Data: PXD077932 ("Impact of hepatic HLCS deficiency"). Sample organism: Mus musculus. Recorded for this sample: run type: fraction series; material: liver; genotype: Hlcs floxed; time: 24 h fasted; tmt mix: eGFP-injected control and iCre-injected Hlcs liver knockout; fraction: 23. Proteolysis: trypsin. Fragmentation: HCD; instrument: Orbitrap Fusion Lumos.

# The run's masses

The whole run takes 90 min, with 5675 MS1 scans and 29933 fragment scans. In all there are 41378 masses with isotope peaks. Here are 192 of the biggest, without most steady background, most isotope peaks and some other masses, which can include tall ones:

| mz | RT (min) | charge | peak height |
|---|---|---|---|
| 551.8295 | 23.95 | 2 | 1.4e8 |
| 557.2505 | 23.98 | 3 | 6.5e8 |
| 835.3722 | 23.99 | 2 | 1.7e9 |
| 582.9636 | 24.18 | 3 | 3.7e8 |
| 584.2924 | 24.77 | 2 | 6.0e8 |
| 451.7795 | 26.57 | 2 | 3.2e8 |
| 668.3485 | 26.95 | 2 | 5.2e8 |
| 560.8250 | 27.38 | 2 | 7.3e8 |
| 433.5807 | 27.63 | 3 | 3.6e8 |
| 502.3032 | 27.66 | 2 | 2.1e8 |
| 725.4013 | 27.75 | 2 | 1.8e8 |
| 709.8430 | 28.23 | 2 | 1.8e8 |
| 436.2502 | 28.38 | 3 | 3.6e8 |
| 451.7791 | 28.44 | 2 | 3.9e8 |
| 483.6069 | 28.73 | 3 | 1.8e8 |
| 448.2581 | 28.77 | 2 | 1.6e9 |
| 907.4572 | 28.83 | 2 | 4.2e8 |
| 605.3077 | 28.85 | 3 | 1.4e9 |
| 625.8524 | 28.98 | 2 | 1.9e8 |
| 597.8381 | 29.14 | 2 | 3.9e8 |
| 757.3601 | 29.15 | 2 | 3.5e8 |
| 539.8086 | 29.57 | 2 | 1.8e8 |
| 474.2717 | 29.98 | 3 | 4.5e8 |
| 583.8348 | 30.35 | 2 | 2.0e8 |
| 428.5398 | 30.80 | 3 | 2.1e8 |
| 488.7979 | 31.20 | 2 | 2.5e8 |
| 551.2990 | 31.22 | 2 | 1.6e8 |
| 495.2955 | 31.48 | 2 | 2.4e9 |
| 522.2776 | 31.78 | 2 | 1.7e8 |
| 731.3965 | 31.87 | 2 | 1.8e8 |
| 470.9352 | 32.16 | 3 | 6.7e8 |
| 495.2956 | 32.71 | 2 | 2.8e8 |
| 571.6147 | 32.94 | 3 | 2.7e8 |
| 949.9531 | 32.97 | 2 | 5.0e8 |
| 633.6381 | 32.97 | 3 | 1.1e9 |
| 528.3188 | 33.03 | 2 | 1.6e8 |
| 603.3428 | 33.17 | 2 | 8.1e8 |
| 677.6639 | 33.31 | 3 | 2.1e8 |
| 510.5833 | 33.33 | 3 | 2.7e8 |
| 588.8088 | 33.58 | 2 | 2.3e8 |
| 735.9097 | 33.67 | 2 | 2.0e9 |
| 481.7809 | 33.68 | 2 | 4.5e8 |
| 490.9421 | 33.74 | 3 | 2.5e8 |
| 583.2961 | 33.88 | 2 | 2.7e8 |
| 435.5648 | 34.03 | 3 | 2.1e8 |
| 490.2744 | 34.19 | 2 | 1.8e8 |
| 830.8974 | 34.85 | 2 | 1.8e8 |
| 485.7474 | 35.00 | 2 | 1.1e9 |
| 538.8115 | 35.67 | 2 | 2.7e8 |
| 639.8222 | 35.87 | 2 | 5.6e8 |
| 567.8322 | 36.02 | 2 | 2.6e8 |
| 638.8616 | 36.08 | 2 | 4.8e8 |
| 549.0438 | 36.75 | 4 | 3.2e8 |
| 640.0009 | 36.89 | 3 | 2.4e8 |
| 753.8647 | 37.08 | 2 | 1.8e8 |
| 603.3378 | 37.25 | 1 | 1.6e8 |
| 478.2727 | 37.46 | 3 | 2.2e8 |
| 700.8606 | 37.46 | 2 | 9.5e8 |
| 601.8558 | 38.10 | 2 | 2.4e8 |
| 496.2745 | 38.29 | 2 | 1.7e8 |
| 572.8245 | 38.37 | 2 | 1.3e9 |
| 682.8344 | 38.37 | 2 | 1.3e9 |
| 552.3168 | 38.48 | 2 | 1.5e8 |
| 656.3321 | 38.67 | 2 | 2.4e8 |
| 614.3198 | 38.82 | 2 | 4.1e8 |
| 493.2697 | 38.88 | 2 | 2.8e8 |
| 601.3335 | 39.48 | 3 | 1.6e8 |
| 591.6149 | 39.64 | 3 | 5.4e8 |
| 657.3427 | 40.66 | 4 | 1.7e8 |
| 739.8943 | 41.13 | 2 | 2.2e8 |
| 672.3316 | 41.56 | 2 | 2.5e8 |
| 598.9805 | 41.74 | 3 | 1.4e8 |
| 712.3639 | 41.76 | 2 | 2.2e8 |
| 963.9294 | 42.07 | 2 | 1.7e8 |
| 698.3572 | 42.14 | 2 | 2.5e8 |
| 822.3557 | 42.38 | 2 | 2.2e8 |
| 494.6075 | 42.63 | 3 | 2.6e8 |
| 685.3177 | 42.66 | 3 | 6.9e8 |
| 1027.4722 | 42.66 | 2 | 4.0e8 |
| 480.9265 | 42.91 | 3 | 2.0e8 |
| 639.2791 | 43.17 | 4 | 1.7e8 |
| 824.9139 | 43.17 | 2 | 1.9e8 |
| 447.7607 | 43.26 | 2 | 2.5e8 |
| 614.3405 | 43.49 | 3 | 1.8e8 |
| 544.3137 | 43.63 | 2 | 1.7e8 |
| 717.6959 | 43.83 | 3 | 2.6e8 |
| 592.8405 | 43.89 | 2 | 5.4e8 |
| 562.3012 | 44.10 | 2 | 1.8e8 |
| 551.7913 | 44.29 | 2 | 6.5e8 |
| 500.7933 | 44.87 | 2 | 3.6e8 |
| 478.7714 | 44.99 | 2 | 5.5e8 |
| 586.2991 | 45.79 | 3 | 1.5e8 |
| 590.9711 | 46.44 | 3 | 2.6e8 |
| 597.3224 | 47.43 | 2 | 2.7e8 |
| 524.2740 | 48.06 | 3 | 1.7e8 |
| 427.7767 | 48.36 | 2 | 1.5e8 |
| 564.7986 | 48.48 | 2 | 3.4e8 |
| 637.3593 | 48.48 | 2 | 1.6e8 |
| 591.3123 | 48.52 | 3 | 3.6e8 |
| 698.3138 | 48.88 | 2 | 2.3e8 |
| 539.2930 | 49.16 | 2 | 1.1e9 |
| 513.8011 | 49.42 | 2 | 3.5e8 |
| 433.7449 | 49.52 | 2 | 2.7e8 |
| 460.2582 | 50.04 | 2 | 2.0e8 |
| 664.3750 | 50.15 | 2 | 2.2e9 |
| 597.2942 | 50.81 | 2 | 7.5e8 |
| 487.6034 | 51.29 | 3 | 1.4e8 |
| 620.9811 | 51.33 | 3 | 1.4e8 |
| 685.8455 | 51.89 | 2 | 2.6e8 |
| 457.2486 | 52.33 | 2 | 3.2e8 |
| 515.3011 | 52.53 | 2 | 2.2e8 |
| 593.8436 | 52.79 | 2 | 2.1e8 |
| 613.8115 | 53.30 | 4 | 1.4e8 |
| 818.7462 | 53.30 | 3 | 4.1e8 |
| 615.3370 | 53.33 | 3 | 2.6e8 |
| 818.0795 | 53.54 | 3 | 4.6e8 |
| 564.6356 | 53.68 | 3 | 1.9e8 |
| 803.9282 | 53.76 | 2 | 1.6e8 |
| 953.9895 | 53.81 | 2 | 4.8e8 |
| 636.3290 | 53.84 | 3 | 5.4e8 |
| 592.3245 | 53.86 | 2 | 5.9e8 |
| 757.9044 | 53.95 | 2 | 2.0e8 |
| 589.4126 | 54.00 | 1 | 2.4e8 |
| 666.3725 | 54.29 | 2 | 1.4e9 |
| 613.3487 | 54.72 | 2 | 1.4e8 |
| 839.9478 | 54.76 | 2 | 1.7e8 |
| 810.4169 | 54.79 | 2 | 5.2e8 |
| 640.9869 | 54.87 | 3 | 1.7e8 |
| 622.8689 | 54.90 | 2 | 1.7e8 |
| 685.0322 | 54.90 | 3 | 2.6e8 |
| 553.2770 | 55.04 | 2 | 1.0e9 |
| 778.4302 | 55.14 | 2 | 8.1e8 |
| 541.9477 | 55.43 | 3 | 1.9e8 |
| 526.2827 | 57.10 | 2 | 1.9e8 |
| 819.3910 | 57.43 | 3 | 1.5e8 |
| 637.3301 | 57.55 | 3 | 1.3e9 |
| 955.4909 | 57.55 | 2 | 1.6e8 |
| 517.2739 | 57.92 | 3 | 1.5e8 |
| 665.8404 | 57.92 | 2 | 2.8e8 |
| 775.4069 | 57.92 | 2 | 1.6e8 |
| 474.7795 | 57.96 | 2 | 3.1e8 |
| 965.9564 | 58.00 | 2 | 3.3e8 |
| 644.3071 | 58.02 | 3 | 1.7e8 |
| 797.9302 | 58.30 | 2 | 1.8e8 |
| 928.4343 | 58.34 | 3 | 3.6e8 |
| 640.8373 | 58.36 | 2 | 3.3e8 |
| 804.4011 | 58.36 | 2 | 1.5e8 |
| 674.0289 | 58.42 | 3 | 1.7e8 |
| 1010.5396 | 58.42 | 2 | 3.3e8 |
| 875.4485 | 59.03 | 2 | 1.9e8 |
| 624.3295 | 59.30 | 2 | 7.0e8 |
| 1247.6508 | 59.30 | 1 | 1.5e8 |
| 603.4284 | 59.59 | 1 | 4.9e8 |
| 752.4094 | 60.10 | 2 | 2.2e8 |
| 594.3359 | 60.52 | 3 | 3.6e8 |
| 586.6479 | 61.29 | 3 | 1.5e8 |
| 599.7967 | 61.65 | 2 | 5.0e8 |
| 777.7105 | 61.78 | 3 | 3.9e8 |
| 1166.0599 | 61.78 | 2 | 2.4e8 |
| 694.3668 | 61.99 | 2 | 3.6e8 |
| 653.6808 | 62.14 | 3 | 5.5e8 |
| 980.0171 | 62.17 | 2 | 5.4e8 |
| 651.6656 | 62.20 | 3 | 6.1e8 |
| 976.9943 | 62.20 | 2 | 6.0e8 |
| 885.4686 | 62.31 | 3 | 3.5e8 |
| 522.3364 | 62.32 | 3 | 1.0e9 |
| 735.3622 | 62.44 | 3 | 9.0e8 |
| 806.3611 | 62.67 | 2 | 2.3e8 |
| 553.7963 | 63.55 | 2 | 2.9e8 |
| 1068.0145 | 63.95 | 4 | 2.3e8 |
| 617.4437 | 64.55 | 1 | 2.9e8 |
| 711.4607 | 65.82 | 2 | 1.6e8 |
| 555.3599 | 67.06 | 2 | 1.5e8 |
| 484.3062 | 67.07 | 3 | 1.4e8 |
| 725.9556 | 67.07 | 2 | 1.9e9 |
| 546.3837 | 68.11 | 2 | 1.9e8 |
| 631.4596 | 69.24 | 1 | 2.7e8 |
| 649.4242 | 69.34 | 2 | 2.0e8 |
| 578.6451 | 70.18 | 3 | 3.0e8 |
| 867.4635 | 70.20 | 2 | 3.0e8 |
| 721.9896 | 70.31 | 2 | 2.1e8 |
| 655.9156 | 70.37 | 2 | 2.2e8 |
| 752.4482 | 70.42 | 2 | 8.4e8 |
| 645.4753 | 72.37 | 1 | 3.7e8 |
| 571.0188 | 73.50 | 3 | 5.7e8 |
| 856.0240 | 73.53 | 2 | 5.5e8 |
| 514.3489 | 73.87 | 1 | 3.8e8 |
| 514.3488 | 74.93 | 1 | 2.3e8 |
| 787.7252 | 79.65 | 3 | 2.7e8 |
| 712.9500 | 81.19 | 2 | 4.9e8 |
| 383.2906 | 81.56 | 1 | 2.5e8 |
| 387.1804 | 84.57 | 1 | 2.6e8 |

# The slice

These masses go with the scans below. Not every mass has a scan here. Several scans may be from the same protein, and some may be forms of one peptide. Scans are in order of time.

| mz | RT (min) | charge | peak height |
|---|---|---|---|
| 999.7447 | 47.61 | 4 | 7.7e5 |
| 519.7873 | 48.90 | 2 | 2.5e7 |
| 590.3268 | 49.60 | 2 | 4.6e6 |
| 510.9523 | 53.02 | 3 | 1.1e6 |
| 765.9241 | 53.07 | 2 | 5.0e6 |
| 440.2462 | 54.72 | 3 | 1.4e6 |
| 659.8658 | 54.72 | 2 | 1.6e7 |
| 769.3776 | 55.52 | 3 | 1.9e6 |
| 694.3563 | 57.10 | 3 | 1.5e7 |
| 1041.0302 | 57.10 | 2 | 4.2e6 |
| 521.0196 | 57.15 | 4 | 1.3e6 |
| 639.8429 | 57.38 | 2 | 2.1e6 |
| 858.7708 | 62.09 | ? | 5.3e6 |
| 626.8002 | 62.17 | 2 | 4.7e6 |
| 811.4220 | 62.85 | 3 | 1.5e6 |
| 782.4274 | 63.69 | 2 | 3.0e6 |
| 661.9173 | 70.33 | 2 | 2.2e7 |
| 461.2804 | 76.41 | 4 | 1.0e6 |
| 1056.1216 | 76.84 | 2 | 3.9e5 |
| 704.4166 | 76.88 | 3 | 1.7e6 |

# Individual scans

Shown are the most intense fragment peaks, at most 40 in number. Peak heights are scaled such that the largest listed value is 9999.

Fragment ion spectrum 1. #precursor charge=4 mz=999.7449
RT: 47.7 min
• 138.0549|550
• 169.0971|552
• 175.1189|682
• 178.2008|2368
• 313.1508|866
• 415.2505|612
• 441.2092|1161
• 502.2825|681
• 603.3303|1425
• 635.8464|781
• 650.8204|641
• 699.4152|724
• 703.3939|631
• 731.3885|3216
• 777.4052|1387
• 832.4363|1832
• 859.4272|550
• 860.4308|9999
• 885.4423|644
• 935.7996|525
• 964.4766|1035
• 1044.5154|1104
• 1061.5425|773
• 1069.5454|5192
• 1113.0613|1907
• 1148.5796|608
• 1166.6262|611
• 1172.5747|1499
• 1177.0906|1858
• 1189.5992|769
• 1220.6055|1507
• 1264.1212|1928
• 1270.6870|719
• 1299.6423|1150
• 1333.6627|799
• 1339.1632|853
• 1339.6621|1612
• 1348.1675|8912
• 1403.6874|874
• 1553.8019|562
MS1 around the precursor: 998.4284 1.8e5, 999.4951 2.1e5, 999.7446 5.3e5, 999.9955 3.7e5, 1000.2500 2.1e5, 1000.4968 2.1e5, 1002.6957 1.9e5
Leading candidate: (+229.16)-ANSTQEPSQQPASSGASPLSASEGPESPGSSRPSVAGLR at M+1 (very strong, 99%)
Source protein: PDZ and LIM domain protein 5 (Pdlim5, Q8CI51)
Peaks accounted for:
169.10 → internal PA
175.12 → y1+
313.15 → internal PSQ
415.25 → b2+
441.21 → internal PSQQ
502.28 → b3+
603.33 → b4+
635.85 → y13++
699.42 → y7+
703.39 → a5+
731.39 → b5+
777.41 → y16++
832.44 → a6+
860.43 → b6+
885.44 → y18++
964.48 → y20++
1044.52 → b8+
1069.55 → y22++
1113.06 → y23++
1148.58 → y24++
1166.63 → y12-NH3+
1172.57 → b9+
1177.09 → y25++
1220.61 → y26++
1264.12 → y27++
1270.69 → y13+
1299.64 → y28++
1339.16 → y29-H2O++
1339.66 → y29-NH3++
1348.17 → y29++
1403.69 → y30-NH3++
1553.80 → y16+

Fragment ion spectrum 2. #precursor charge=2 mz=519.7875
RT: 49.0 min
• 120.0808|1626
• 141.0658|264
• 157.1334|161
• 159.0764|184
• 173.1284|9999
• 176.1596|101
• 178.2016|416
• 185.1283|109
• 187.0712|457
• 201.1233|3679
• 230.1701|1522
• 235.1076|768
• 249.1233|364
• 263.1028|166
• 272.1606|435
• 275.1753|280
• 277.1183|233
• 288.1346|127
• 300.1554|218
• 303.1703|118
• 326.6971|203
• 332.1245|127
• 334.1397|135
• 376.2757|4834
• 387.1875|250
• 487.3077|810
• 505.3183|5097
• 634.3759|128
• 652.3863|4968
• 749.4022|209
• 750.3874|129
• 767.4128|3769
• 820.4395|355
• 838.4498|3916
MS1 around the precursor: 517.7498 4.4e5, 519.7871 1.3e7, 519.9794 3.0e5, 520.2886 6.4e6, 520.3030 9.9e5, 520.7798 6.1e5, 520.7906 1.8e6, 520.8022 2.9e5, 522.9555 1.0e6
Leading candidate: SLADFEK(+229.16) (very strong, 99%)
Source protein: 26S proteasome non-ATPase regulatory subunit 11 (Psmd11, Q8BG32)
Peaks accounted for:
120.08 → F immonium
157.13 → internal LA-CO
159.08 → internal AD-CO
173.13 → a2+
185.13 → internal LA
187.07 → internal AD
201.12 → b2+
230.17 → intact tag
235.11 → internal DF-CO
249.12 → internal FE-CO
263.10 → internal DF
272.16 → b3+
277.12 → internal FE
300.16 → internal LAD
334.14 → internal ADF
376.28 → y1+
387.19 → b4+
487.31 → y2-H2O+
505.32 → y2+
634.38 → y3-H2O+
652.39 → y3+
749.40 → y4-H2O+
750.39 → y4-NH3+
767.41 → y4+
820.44 → y5-H2O+
838.45 → y5+

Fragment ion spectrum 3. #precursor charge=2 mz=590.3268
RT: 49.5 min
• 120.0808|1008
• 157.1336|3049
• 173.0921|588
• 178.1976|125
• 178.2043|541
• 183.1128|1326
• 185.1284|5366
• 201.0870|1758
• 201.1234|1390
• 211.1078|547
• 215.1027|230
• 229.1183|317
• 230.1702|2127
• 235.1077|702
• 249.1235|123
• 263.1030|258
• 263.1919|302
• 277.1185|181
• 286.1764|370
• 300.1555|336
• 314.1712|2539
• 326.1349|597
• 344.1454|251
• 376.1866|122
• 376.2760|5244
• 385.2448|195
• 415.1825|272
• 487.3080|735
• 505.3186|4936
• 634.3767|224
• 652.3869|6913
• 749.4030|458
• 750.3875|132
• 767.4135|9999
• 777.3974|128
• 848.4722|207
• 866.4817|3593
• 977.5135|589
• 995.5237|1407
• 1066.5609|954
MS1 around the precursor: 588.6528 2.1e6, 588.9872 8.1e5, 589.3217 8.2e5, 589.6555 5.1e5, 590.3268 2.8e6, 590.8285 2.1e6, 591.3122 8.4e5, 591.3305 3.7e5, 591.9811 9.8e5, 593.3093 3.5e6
Leading candidate: IAEVDFEK(+229.16) (very strong, 99%)
Source protein: DnaJ homolog subfamily C member 7 (Dnajc7, Q9QYI3)
Peaks accounted for:
120.08 → F immonium
157.13 → a2+
173.09 → internal AE-CO
185.13 → b2+
201.09 → internal AE
201.12 → internal EV-CO
211.11 → internal EV-H2O
215.10 → internal VD
229.12 → internal EV
230.17 → intact tag
235.11 → internal DF-CO
249.12 → internal FE-CO
263.10 → internal DF
277.12 → internal FE
286.18 → a3+
300.16 → internal AEV
314.17 → b3+
326.13 → internal EVD-H2O
344.15 → internal EVD
376.28 → y1+
415.18 → internal AEVD
487.31 → y2-H2O+
505.32 → y2+
634.38 → y3-H2O+
652.39 → y3+
749.40 → y4-H2O+
750.39 → y4-NH3+
767.41 → y4+
848.47 → y5-H2O+
866.48 → y5+
977.51 → y6-H2O+
995.52 → y6+
1066.56 → y7+

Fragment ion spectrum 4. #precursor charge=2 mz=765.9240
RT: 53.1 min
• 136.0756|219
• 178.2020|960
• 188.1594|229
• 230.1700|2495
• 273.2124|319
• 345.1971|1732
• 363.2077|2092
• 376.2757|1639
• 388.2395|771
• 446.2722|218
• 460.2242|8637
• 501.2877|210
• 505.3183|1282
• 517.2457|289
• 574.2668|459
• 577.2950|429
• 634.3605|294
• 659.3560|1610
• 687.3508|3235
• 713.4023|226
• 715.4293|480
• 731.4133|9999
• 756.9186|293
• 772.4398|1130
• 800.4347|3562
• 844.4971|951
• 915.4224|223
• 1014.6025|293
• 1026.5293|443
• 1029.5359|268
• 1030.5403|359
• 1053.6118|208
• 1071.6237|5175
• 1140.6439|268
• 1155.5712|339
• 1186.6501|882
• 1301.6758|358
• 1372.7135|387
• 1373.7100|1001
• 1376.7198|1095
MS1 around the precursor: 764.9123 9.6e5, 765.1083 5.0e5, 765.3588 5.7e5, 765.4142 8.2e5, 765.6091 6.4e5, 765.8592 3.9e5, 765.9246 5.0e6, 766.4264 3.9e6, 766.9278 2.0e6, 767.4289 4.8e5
Leading candidate: (+229.16)-DN(+0.98)GGLIPEEK(+229.16) (very strong, 99%)
Source protein: Cytochrome P450 1A2 (Cyp1a2, P00186)
Peaks accounted for:
230.17 → intact tag
345.20 → b1+
376.28 → y1+
460.22 → b2+
505.32 → y2+
517.25 → b3+
574.27 → b4+
634.36 → y3+
659.36 → a5+
687.35 → b5+
713.40 → y4-H2O+
731.41 → y4+
756.92 → precursor-H2O++
772.44 → a6+
800.43 → b6+
844.50 → y5+
1014.60 → y7+
1026.53 → b8+
1053.61 → y8-H2O+
1071.62 → y8+
1155.57 → b9+
1186.65 → y9+

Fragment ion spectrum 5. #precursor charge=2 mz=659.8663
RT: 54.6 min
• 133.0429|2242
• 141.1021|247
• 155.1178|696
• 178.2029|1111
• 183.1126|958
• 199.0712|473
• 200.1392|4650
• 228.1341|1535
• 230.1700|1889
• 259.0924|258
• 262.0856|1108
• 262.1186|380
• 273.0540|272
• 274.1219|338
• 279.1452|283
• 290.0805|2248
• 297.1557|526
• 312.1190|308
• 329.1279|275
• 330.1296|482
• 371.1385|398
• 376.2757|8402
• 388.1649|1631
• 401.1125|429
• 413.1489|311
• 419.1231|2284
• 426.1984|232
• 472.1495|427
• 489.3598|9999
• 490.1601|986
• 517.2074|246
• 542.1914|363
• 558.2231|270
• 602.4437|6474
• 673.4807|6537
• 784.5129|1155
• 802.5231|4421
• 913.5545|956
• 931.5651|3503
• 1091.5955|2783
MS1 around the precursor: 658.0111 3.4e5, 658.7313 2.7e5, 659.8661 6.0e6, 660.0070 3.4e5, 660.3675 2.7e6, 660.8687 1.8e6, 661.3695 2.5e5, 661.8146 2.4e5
Leading candidate: NLC(+57.02)EEALLK(+229.16) (very strong, 99%)
Source protein: Armadillo repeat-containing protein 1 (Armc1, Q9D7A8)
Peaks accounted for:
133.04 → C(cam) immonium
200.14 → a2+
228.13 → b2+
230.17 → intact tag
259.09 → internal EE
262.09 → internal C(+57.02)E-CO
274.12 → internal LC(+57.02)
290.08 → internal C(+57.02)E
312.12 → internal EEA-H2O
330.13 → internal EEA
371.14 → b3-NH3+
376.28 → y1+
388.16 → b3+
401.11 → internal C(+57.02)EE-H2O
419.12 → internal C(+57.02)EE
489.36 → y2+
490.16 → internal C(+57.02)EEA
517.21 → b4+
602.44 → y3+
673.48 → y4+
784.51 → y5-H2O+
802.52 → y5+
913.55 → y6-H2O+
931.57 → y6+
1091.60 → y7+

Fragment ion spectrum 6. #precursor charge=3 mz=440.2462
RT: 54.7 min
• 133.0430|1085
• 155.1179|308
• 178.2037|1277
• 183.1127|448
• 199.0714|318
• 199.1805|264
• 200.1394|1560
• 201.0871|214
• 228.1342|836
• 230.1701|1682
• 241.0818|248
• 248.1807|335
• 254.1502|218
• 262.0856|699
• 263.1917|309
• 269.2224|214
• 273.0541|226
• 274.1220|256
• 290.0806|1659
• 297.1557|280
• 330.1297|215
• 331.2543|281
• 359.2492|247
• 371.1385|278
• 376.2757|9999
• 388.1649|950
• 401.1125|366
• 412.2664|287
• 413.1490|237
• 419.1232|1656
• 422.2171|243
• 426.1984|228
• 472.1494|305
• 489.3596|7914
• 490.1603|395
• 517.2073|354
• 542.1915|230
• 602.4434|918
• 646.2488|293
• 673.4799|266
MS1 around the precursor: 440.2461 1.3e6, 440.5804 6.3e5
Same neutral mass as scan 5, in a different charge state and at about the same time. The peaks in common include that scan's b2+, b3+, b4+, y1+, y2+, y3+ and y4+.
Leading candidate: NLC(+57.02)EEALLK(+229.16) (very strong, 99%)
Source protein: Armadillo repeat-containing protein 1 (Armc1, Q9D7A8)
Peaks accounted for:
133.04 → C(cam) immonium
200.14 → a2+
201.09 → internal EA
228.13 → b2+
230.17 → intact tag
262.09 → internal C(+57.02)E-CO
274.12 → internal LC(+57.02)
290.08 → internal C(+57.02)E
330.13 → internal EEA
359.25 → y1-NH3+
371.14 → b3-NH3+
376.28 → y1+
388.16 → b3+
401.11 → internal C(+57.02)EE-H2O
419.12 → internal C(+57.02)EE
489.36 → y2+
490.16 → internal C(+57.02)EEA
517.21 → b4+
602.44 → y3+
646.25 → b5+
673.48 → y4+

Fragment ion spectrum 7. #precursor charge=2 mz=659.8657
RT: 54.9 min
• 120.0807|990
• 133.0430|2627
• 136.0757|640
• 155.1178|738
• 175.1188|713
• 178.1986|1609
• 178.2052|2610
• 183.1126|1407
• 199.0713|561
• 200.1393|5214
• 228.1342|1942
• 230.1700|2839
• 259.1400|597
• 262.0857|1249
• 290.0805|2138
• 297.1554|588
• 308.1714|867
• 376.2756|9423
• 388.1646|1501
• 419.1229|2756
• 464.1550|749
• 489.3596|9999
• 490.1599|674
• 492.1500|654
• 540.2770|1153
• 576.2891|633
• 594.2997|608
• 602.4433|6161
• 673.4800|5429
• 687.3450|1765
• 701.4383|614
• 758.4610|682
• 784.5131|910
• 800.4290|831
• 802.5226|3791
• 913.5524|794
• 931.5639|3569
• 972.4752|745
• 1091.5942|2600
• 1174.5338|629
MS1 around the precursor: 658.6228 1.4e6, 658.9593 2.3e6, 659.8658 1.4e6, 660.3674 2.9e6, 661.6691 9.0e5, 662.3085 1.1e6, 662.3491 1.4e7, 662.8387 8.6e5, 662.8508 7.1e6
Same neutral mass as scan 6, in a different charge state and at about the same time. Recurring here: scan 6's b2+, b3+, y1+, y2+, y3+ and y4+.
Leading candidate: NLC(+57.02)EEALLK(+229.16) (very strong, 99%)
Source protein: Armadillo repeat-containing protein 1 (Armc1, Q9D7A8)
Peaks accounted for:
133.04 → C(cam) immonium
200.14 → a2+
228.13 → b2+
230.17 → intact tag
262.09 → internal C(+57.02)E-CO
290.08 → internal C(+57.02)E
376.28 → y1+
388.16 → b3+
419.12 → internal C(+57.02)EE
489.36 → y2+
490.16 → internal C(+57.02)EEA
602.44 → y3+
673.48 → y4+
784.51 → y5-H2O+
802.52 → y5+
913.55 → y6-H2O+
931.56 → y6+
1091.59 → y7+

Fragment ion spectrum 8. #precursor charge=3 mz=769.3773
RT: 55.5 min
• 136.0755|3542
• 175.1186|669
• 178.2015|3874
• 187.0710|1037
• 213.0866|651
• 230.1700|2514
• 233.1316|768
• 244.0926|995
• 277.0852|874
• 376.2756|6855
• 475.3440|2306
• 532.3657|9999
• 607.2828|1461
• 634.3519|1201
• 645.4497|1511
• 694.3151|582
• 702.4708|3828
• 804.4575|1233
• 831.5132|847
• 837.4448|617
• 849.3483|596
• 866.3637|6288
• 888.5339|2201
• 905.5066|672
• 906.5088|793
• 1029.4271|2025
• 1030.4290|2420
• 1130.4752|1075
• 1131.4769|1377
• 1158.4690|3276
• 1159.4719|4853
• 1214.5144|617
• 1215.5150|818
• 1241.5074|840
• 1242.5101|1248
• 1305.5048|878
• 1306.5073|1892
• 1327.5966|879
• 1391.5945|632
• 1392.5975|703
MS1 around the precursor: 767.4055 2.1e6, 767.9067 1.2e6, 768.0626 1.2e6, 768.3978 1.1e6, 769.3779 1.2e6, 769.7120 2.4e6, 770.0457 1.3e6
Leading candidate: RTGYESGDYEM(+15.99)LGEGLGVK(+229.16) (very strong, 99%)
Source protein: Dynactin subunit 2 (Dctn2, Q99KJ8)
Peaks accounted for:
136.08 → Y immonium
187.07 → internal GE
230.17 → intact tag
244.09 → internal GEG
277.09 → internal EM(+15.99)
376.28 → y1+
475.34 → y2+
532.37 → y3+
607.28 → b5+
645.45 → y4+
694.32 → b6+
702.47 → y5+
831.51 → y6+
866.36 → b8+
888.53 → y7+
1029.43 → b9+
1030.43 → b9+ iso1
1130.48 → a10+
1131.48 → a10+ iso1
1158.47 → b10+
1241.51 → b11-CH4SO+
1242.51 → b11-CH4SO+ iso1
1305.50 → b11+

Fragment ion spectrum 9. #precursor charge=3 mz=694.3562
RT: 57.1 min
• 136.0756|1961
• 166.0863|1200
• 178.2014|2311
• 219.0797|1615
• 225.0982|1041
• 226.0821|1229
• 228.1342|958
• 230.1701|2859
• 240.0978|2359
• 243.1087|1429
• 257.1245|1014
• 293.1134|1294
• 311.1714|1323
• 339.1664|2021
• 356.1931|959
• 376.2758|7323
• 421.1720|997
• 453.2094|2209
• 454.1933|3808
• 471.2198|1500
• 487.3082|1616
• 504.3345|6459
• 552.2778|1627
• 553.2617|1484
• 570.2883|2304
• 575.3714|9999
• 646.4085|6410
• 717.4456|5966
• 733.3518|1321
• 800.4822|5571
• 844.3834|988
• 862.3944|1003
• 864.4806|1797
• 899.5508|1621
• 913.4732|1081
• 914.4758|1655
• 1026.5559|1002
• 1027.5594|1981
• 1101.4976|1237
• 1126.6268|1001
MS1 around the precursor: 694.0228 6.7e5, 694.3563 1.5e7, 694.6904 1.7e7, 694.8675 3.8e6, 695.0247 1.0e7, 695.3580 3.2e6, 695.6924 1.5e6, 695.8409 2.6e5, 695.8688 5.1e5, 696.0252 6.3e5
Leading candidate: QNLDVYEQQVM(+15.99)AAAQK(+229.16) (very strong, 99%)
Source protein: Biotinidase (Btd, Q8CIF4)
Peaks accounted for:
136.08 → Y immonium
219.08 → internal M(+15.99)A
225.10 → b2-H2O+
226.08 → b2-NH3+
228.13 → internal NL
230.17 → intact tag
243.11 → b2+
257.12 → internal QQ
293.11 → internal YE
339.17 → b3-NH3+
356.19 → b3+
376.28 → y1+
421.17 → internal YEQ
453.21 → b4-H2O+
454.19 → b4-NH3+
471.22 → b4+
487.31 → y2-NH3+
504.33 → y2+
552.28 → b5-H2O+
553.26 → b5-NH3+
570.29 → b5+
575.37 → y3+
646.41 → y4+
717.45 → y5+
733.35 → b6+
800.48 → y6-CH4SO+
844.38 → b7-H2O+
862.39 → b7+
864.48 → y6+
899.55 → y7-CH4SO+

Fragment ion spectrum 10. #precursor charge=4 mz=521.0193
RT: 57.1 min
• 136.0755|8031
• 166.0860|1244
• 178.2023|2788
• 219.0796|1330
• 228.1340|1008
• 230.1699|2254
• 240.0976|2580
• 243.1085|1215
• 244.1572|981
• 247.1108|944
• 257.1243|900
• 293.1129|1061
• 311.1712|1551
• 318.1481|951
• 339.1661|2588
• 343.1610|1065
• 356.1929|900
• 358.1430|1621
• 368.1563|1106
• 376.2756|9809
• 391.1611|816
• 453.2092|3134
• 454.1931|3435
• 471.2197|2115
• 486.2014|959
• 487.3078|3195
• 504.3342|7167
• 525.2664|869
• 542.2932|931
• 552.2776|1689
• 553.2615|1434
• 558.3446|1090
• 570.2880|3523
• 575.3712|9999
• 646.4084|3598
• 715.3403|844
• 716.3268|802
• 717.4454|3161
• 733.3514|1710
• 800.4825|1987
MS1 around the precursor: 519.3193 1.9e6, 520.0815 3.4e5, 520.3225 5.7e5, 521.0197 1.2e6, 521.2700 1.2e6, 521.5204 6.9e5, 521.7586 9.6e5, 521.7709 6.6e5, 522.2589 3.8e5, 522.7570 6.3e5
Same neutral mass as scan 9, at another charge and at about the same time. The peaks in common include that scan's b4+, b5+, b6+, y1+, y2+, y3+, y4+ and y5+.
Leading candidate: QNLDVYEQQVM(+15.99)AAAQK(+229.16) (very strong, 99%)
Source protein: Biotinidase (Btd, Q8CIF4)
Peaks accounted for:
136.08 → Y immonium
219.08 → internal M(+15.99)A
228.13 → internal NL
230.17 → intact tag
243.11 → b2+
244.16 → y2-NH3++
247.11 → internal VM(+15.99)
257.12 → internal QQ
293.11 → internal YE
318.15 → internal VM(+15.99)A
339.17 → b3-NH3+
343.16 → internal NLD
356.19 → b3+
376.28 → y1+
453.21 → b4-H2O+
454.19 → b4-NH3+
471.22 → b4+
487.31 → y2-NH3+
504.33 → y2+
542.29 → a5+
552.28 → b5-H2O+
553.26 → b5-NH3+
558.34 → y3-NH3+
570.29 → b5+
575.37 → y3+
646.41 → y4+
715.34 → b6-H2O+
716.33 → b6-NH3+
717.45 → y5+
733.35 → b6+
800.48 → y6-CH4SO+

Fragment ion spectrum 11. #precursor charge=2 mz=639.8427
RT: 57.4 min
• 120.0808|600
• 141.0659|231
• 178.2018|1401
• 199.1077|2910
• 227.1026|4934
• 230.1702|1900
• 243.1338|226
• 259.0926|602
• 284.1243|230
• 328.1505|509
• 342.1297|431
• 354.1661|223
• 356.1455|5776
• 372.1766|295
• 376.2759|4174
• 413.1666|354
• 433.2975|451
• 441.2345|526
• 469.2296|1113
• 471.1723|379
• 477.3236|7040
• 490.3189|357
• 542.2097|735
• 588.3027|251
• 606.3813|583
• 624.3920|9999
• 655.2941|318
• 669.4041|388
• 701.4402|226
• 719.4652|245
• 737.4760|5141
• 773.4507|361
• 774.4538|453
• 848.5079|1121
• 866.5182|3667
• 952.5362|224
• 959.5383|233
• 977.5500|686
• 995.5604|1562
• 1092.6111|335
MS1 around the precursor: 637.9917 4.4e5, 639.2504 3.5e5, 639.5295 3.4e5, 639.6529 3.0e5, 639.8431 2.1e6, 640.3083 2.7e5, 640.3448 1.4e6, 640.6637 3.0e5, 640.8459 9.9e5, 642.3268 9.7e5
Leading candidate: ADPEELFTK(+229.16) (very strong, 99%)
Source protein: Serine/threonine-protein kinase 24 (Stk24, Q99KH8) (or a close relative)
Peaks accounted for:
120.08 → F immonium
199.11 → internal PE-CO
227.10 → internal PE
230.17 → intact tag
243.13 → internal EL
259.09 → internal EE
284.12 → b3+
342.13 → internal DPE
354.17 → internal EEL-H2O
356.15 → internal PEE
372.18 → internal EEL
376.28 → y1+
413.17 → b4+
469.23 → internal PEEL
471.17 → internal DPEE
477.32 → y2+
542.21 → b5+
606.38 → y3-H2O+
624.39 → y3+
655.29 → b6+
719.47 → y4-H2O+
737.48 → y4+
848.51 → y5-H2O+
866.52 → y5+
977.55 → y6-H2O+
995.56 → y6+
1092.61 → y7+

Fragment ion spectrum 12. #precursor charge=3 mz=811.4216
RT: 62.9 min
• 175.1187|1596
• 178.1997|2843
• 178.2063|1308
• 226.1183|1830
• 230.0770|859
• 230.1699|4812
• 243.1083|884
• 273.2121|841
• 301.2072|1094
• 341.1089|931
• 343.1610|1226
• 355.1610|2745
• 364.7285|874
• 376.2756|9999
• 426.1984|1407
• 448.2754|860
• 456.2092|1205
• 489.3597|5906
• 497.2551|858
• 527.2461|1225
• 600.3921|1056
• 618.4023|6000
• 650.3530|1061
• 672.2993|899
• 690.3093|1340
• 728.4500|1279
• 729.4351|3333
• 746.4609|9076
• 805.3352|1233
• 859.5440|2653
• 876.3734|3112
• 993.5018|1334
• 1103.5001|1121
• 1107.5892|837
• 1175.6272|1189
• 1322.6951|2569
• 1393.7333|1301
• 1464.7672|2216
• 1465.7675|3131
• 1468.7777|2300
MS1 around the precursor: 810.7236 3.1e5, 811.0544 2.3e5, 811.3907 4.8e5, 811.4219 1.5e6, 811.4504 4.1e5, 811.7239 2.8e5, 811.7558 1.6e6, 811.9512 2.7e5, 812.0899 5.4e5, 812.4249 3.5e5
Leading candidate: APQETYADIGGLDNQIQEIK(+229.16) (very strong, 99%)
Source protein: 26S proteasome regulatory subunit 4 (Psmc1, P62192)
Peaks accounted for:
226.12 → internal PQ
230.08 → internal DN
230.17 → intact tag
243.11 → internal NQ
343.16 → internal LDN
355.16 → internal PQE
364.73 → y4-H2O++
376.28 → y1+
426.20 → b4+
456.21 → internal PQET
489.36 → y2+
527.25 → b5+
600.39 → y3-H2O+
618.40 → y3+
672.30 → b6-H2O+
690.31 → b6+
728.45 → y4-H2O+
729.44 → y4-NH3+
746.46 → y4+
859.54 → y5+
876.37 → b8+
1103.50 → b11+

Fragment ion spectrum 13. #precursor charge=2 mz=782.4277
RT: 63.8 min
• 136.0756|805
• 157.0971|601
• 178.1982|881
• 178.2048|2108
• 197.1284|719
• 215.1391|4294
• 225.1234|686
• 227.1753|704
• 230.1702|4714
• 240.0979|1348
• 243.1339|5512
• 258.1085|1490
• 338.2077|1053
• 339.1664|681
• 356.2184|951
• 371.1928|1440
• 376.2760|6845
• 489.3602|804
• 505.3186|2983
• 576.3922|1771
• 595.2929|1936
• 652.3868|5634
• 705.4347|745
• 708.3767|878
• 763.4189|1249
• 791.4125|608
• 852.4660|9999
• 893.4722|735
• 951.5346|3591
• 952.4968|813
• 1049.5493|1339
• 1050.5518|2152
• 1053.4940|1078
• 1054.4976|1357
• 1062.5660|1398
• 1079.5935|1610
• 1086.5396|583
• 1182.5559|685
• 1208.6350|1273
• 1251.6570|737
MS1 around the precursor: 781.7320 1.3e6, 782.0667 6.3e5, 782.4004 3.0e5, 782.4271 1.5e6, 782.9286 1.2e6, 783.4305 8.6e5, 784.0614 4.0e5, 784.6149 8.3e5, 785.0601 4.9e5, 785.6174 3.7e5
Leading candidate: ELLEQVAEFEK(+229.16) (very strong, 99%)
Source protein: Leucine zipper transcription factor-like protein 1 (Lztfl1, Q9JHQ5)
Peaks accounted for:
215.14 → a2+
225.12 → b2-H2O+
227.18 → internal LL
230.17 → intact tag
240.10 → internal EQ-H2O
243.13 → b2+
258.11 → internal EQ
338.21 → b3-H2O+
356.22 → b3+
371.19 → internal LEQ
376.28 → y1+
505.32 → y2+
652.39 → y3+
763.42 → y4-H2O+
852.47 → y5+
951.53 → y6+
1062.57 → y7-NH3+
1079.59 → y7+
1208.64 → y8+

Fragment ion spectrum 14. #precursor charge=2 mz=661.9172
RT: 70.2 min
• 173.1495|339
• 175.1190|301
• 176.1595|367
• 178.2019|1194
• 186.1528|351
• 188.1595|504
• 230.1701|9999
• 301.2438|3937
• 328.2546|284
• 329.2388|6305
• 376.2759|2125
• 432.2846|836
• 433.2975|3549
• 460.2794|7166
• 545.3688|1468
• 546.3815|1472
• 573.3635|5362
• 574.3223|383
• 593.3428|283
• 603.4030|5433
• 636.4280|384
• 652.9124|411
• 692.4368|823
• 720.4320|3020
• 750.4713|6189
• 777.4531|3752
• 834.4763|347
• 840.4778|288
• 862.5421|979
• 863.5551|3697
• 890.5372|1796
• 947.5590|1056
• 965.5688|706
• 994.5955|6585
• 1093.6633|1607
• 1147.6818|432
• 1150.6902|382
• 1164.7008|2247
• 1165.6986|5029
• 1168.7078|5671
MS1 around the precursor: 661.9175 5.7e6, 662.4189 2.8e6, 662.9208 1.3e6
Leading candidate: (+229.16)-VMLFGLGK(+229.16) (very strong, 99%)
Source protein: Cytochrome P450 1A2 (Cyp1a2, P00186)
Peaks accounted for:
230.17 → intact tag
301.24 → a1+
329.24 → b1+
376.28 → y1+
432.28 → y6++
433.30 → y2+
460.28 → b2+
545.37 → a3+
546.38 → y3+
573.36 → b3+
603.40 → y4+
652.91 → precursor-H2O++
692.44 → a4+
720.43 → b4+
750.47 → y5+
777.45 → b5+
862.54 → a6+
863.56 → y6+
890.54 → b6+
947.56 → b7+
994.60 → y7+

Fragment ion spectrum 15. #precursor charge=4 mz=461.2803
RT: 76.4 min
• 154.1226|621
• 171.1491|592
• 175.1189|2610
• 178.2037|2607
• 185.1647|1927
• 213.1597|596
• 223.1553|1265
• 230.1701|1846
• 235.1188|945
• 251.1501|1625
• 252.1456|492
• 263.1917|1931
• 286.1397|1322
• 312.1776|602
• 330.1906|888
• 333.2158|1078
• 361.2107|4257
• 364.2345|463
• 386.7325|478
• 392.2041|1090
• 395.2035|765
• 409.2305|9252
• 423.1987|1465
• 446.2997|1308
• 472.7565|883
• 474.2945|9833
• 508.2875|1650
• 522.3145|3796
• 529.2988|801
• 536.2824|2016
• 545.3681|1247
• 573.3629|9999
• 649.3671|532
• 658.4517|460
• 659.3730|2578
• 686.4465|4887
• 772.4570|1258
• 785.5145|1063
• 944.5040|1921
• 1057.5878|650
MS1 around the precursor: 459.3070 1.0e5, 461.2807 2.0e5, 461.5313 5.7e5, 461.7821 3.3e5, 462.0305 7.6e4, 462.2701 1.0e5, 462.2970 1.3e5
Leading candidate: (+229.16)-MLVLVLGDLHIPHR (very strong, 99%)
Source protein: Vacuolar protein sorting-associated protein 29 (Vps29, Q9QZ88)
Peaks accounted for:
175.12 → y1+
185.16 → internal LV-CO
213.16 → internal LV
223.16 → internal LH-CO
230.17 → intact tag
235.12 → internal PH
251.15 → internal LH
286.14 → internal LGD
312.18 → y2+
330.19 → y5++
333.22 → a1+
361.21 → b1+
364.23 → internal LHI
386.73 → y6++
392.20 → y3-NH3+
409.23 → y3+
423.20 → internal GDLH
446.30 → a2+
472.76 → y8++
474.29 → b2+
522.31 → y4+
529.30 → y9++
545.37 → a3+
573.36 → b3+
658.45 → a4+
659.37 → y5+
686.45 → b4+
772.46 → y6+
785.51 → b5+
944.50 → y8+
1057.59 → y9+

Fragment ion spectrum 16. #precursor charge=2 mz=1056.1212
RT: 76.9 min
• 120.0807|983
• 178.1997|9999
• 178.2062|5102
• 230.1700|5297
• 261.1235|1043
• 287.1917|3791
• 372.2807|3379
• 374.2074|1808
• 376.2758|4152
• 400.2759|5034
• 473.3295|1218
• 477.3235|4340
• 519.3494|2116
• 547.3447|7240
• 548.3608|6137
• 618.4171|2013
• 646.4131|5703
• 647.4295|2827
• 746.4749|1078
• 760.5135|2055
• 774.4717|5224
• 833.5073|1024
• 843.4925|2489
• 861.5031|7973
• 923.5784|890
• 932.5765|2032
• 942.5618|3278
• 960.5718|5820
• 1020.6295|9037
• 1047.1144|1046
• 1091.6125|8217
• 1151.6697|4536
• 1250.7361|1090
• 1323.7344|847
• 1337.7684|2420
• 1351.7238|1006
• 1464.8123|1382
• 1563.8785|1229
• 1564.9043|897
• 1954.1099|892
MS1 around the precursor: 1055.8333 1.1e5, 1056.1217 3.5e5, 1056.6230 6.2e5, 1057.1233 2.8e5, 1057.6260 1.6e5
Leading candidate: (+229.16)-GIFVQSVMPYLVATK(+229.16) (very strong, 99%)
Source protein: Very-long-chain 3-oxoacyl-CoA reductase (Hsd17b12, O70503)
Peaks accounted for:
120.08 → F immonium
230.17 → intact tag
261.12 → internal PY
287.19 → b1+
372.28 → a2+
374.21 → internal PYL
376.28 → y1+
400.28 → b2+
477.32 → y2+
519.35 → a3+
547.34 → b3+
548.36 → y3+
618.42 → a4+
646.41 → b4+
647.43 → y4+
746.47 → a5+
760.51 → y5+
774.47 → b5+
833.51 → a6+
843.49 → b6-H2O+
861.50 → b6+
923.58 → y6+
932.58 → a7+
942.56 → b7-H2O+
960.57 → b7+
1020.63 → y7+
1047.11 → precursor-H2O++
1091.61 → b8+
1151.67 → y8+
1250.74 → y9+
1323.73 → a10+
1337.77 → y10+
1351.72 → b10+
1464.81 → b11+
1563.88 → b12+
1564.90 → y12+

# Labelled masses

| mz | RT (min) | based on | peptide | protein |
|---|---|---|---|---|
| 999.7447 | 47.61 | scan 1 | (+229.16)-ANSTQEPSQQPASSGASPLSASEGPESPGSSRPSVAGLR at M+1 | Pdlim5 |
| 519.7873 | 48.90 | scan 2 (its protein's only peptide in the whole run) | SLADFEK(+229.16) | Psmd11 (rests on one peptide) |
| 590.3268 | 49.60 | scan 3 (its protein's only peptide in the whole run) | IAEVDFEK(+229.16) | Dnajc7 (rests on one peptide) |
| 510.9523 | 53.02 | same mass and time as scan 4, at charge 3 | (+229.16)-DN(+0.98)GGLIPEEK(+229.16) | Cyp1a2 |
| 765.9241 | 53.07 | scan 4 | (+229.16)-DN(+0.98)GGLIPEEK(+229.16) | Cyp1a2 |
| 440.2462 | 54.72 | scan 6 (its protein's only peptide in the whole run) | NLC(+57.02)EEALLK(+229.16) | Armc1 (rests on one peptide) |
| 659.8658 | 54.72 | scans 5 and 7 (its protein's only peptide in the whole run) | NLC(+57.02)EEALLK(+229.16) | Armc1 (rests on one peptide) |
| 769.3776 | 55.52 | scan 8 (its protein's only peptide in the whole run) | RTGYESGDYEM(+15.99)LGEGLGVK(+229.16) | Dctn2 (rests on one peptide) |
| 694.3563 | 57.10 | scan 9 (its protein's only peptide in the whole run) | QNLDVYEQQVM(+15.99)AAAQK(+229.16) | Btd (rests on one peptide) |
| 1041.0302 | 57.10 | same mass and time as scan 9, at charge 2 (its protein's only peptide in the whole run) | QNLDVYEQQVM(+15.99)AAAQK(+229.16) | Btd (rests on one peptide) |
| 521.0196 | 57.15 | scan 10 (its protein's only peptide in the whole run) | QNLDVYEQQVM(+15.99)AAAQK(+229.16) | Btd (rests on one peptide) |
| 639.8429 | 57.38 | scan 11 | ADPEELFTK(+229.16) | Stk24 (or a close relative) |
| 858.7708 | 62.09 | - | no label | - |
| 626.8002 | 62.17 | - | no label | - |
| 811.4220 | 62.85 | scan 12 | APQETYADIGGLDNQIQEIK(+229.16) | Psmc1 |
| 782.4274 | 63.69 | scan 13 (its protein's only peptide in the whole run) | ELLEQVAEFEK(+229.16) | Lztfl1 (rests on one peptide) |
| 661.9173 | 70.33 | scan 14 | (+229.16)-VMLFGLGK(+229.16) | Cyp1a2 |
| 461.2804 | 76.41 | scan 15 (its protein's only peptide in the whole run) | (+229.16)-MLVLVLGDLHIPHR | Vps29 (rests on one peptide) |
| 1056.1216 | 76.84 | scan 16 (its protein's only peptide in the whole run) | (+229.16)-GIFVQSVMPYLVATK(+229.16) | Hsd17b12 (rests on one peptide) |
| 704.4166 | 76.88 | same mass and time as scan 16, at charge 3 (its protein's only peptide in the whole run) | (+229.16)-GIFVQSVMPYLVATK(+229.16) | Hsd17b12 (rests on one peptide) |

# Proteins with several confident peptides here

- Scans 4 and 14: 2 peptides of Cytochrome P450 1A2 (Cyp1a2, P00186). These scans cover residues 295-304 and 446-453 of its 513 residues.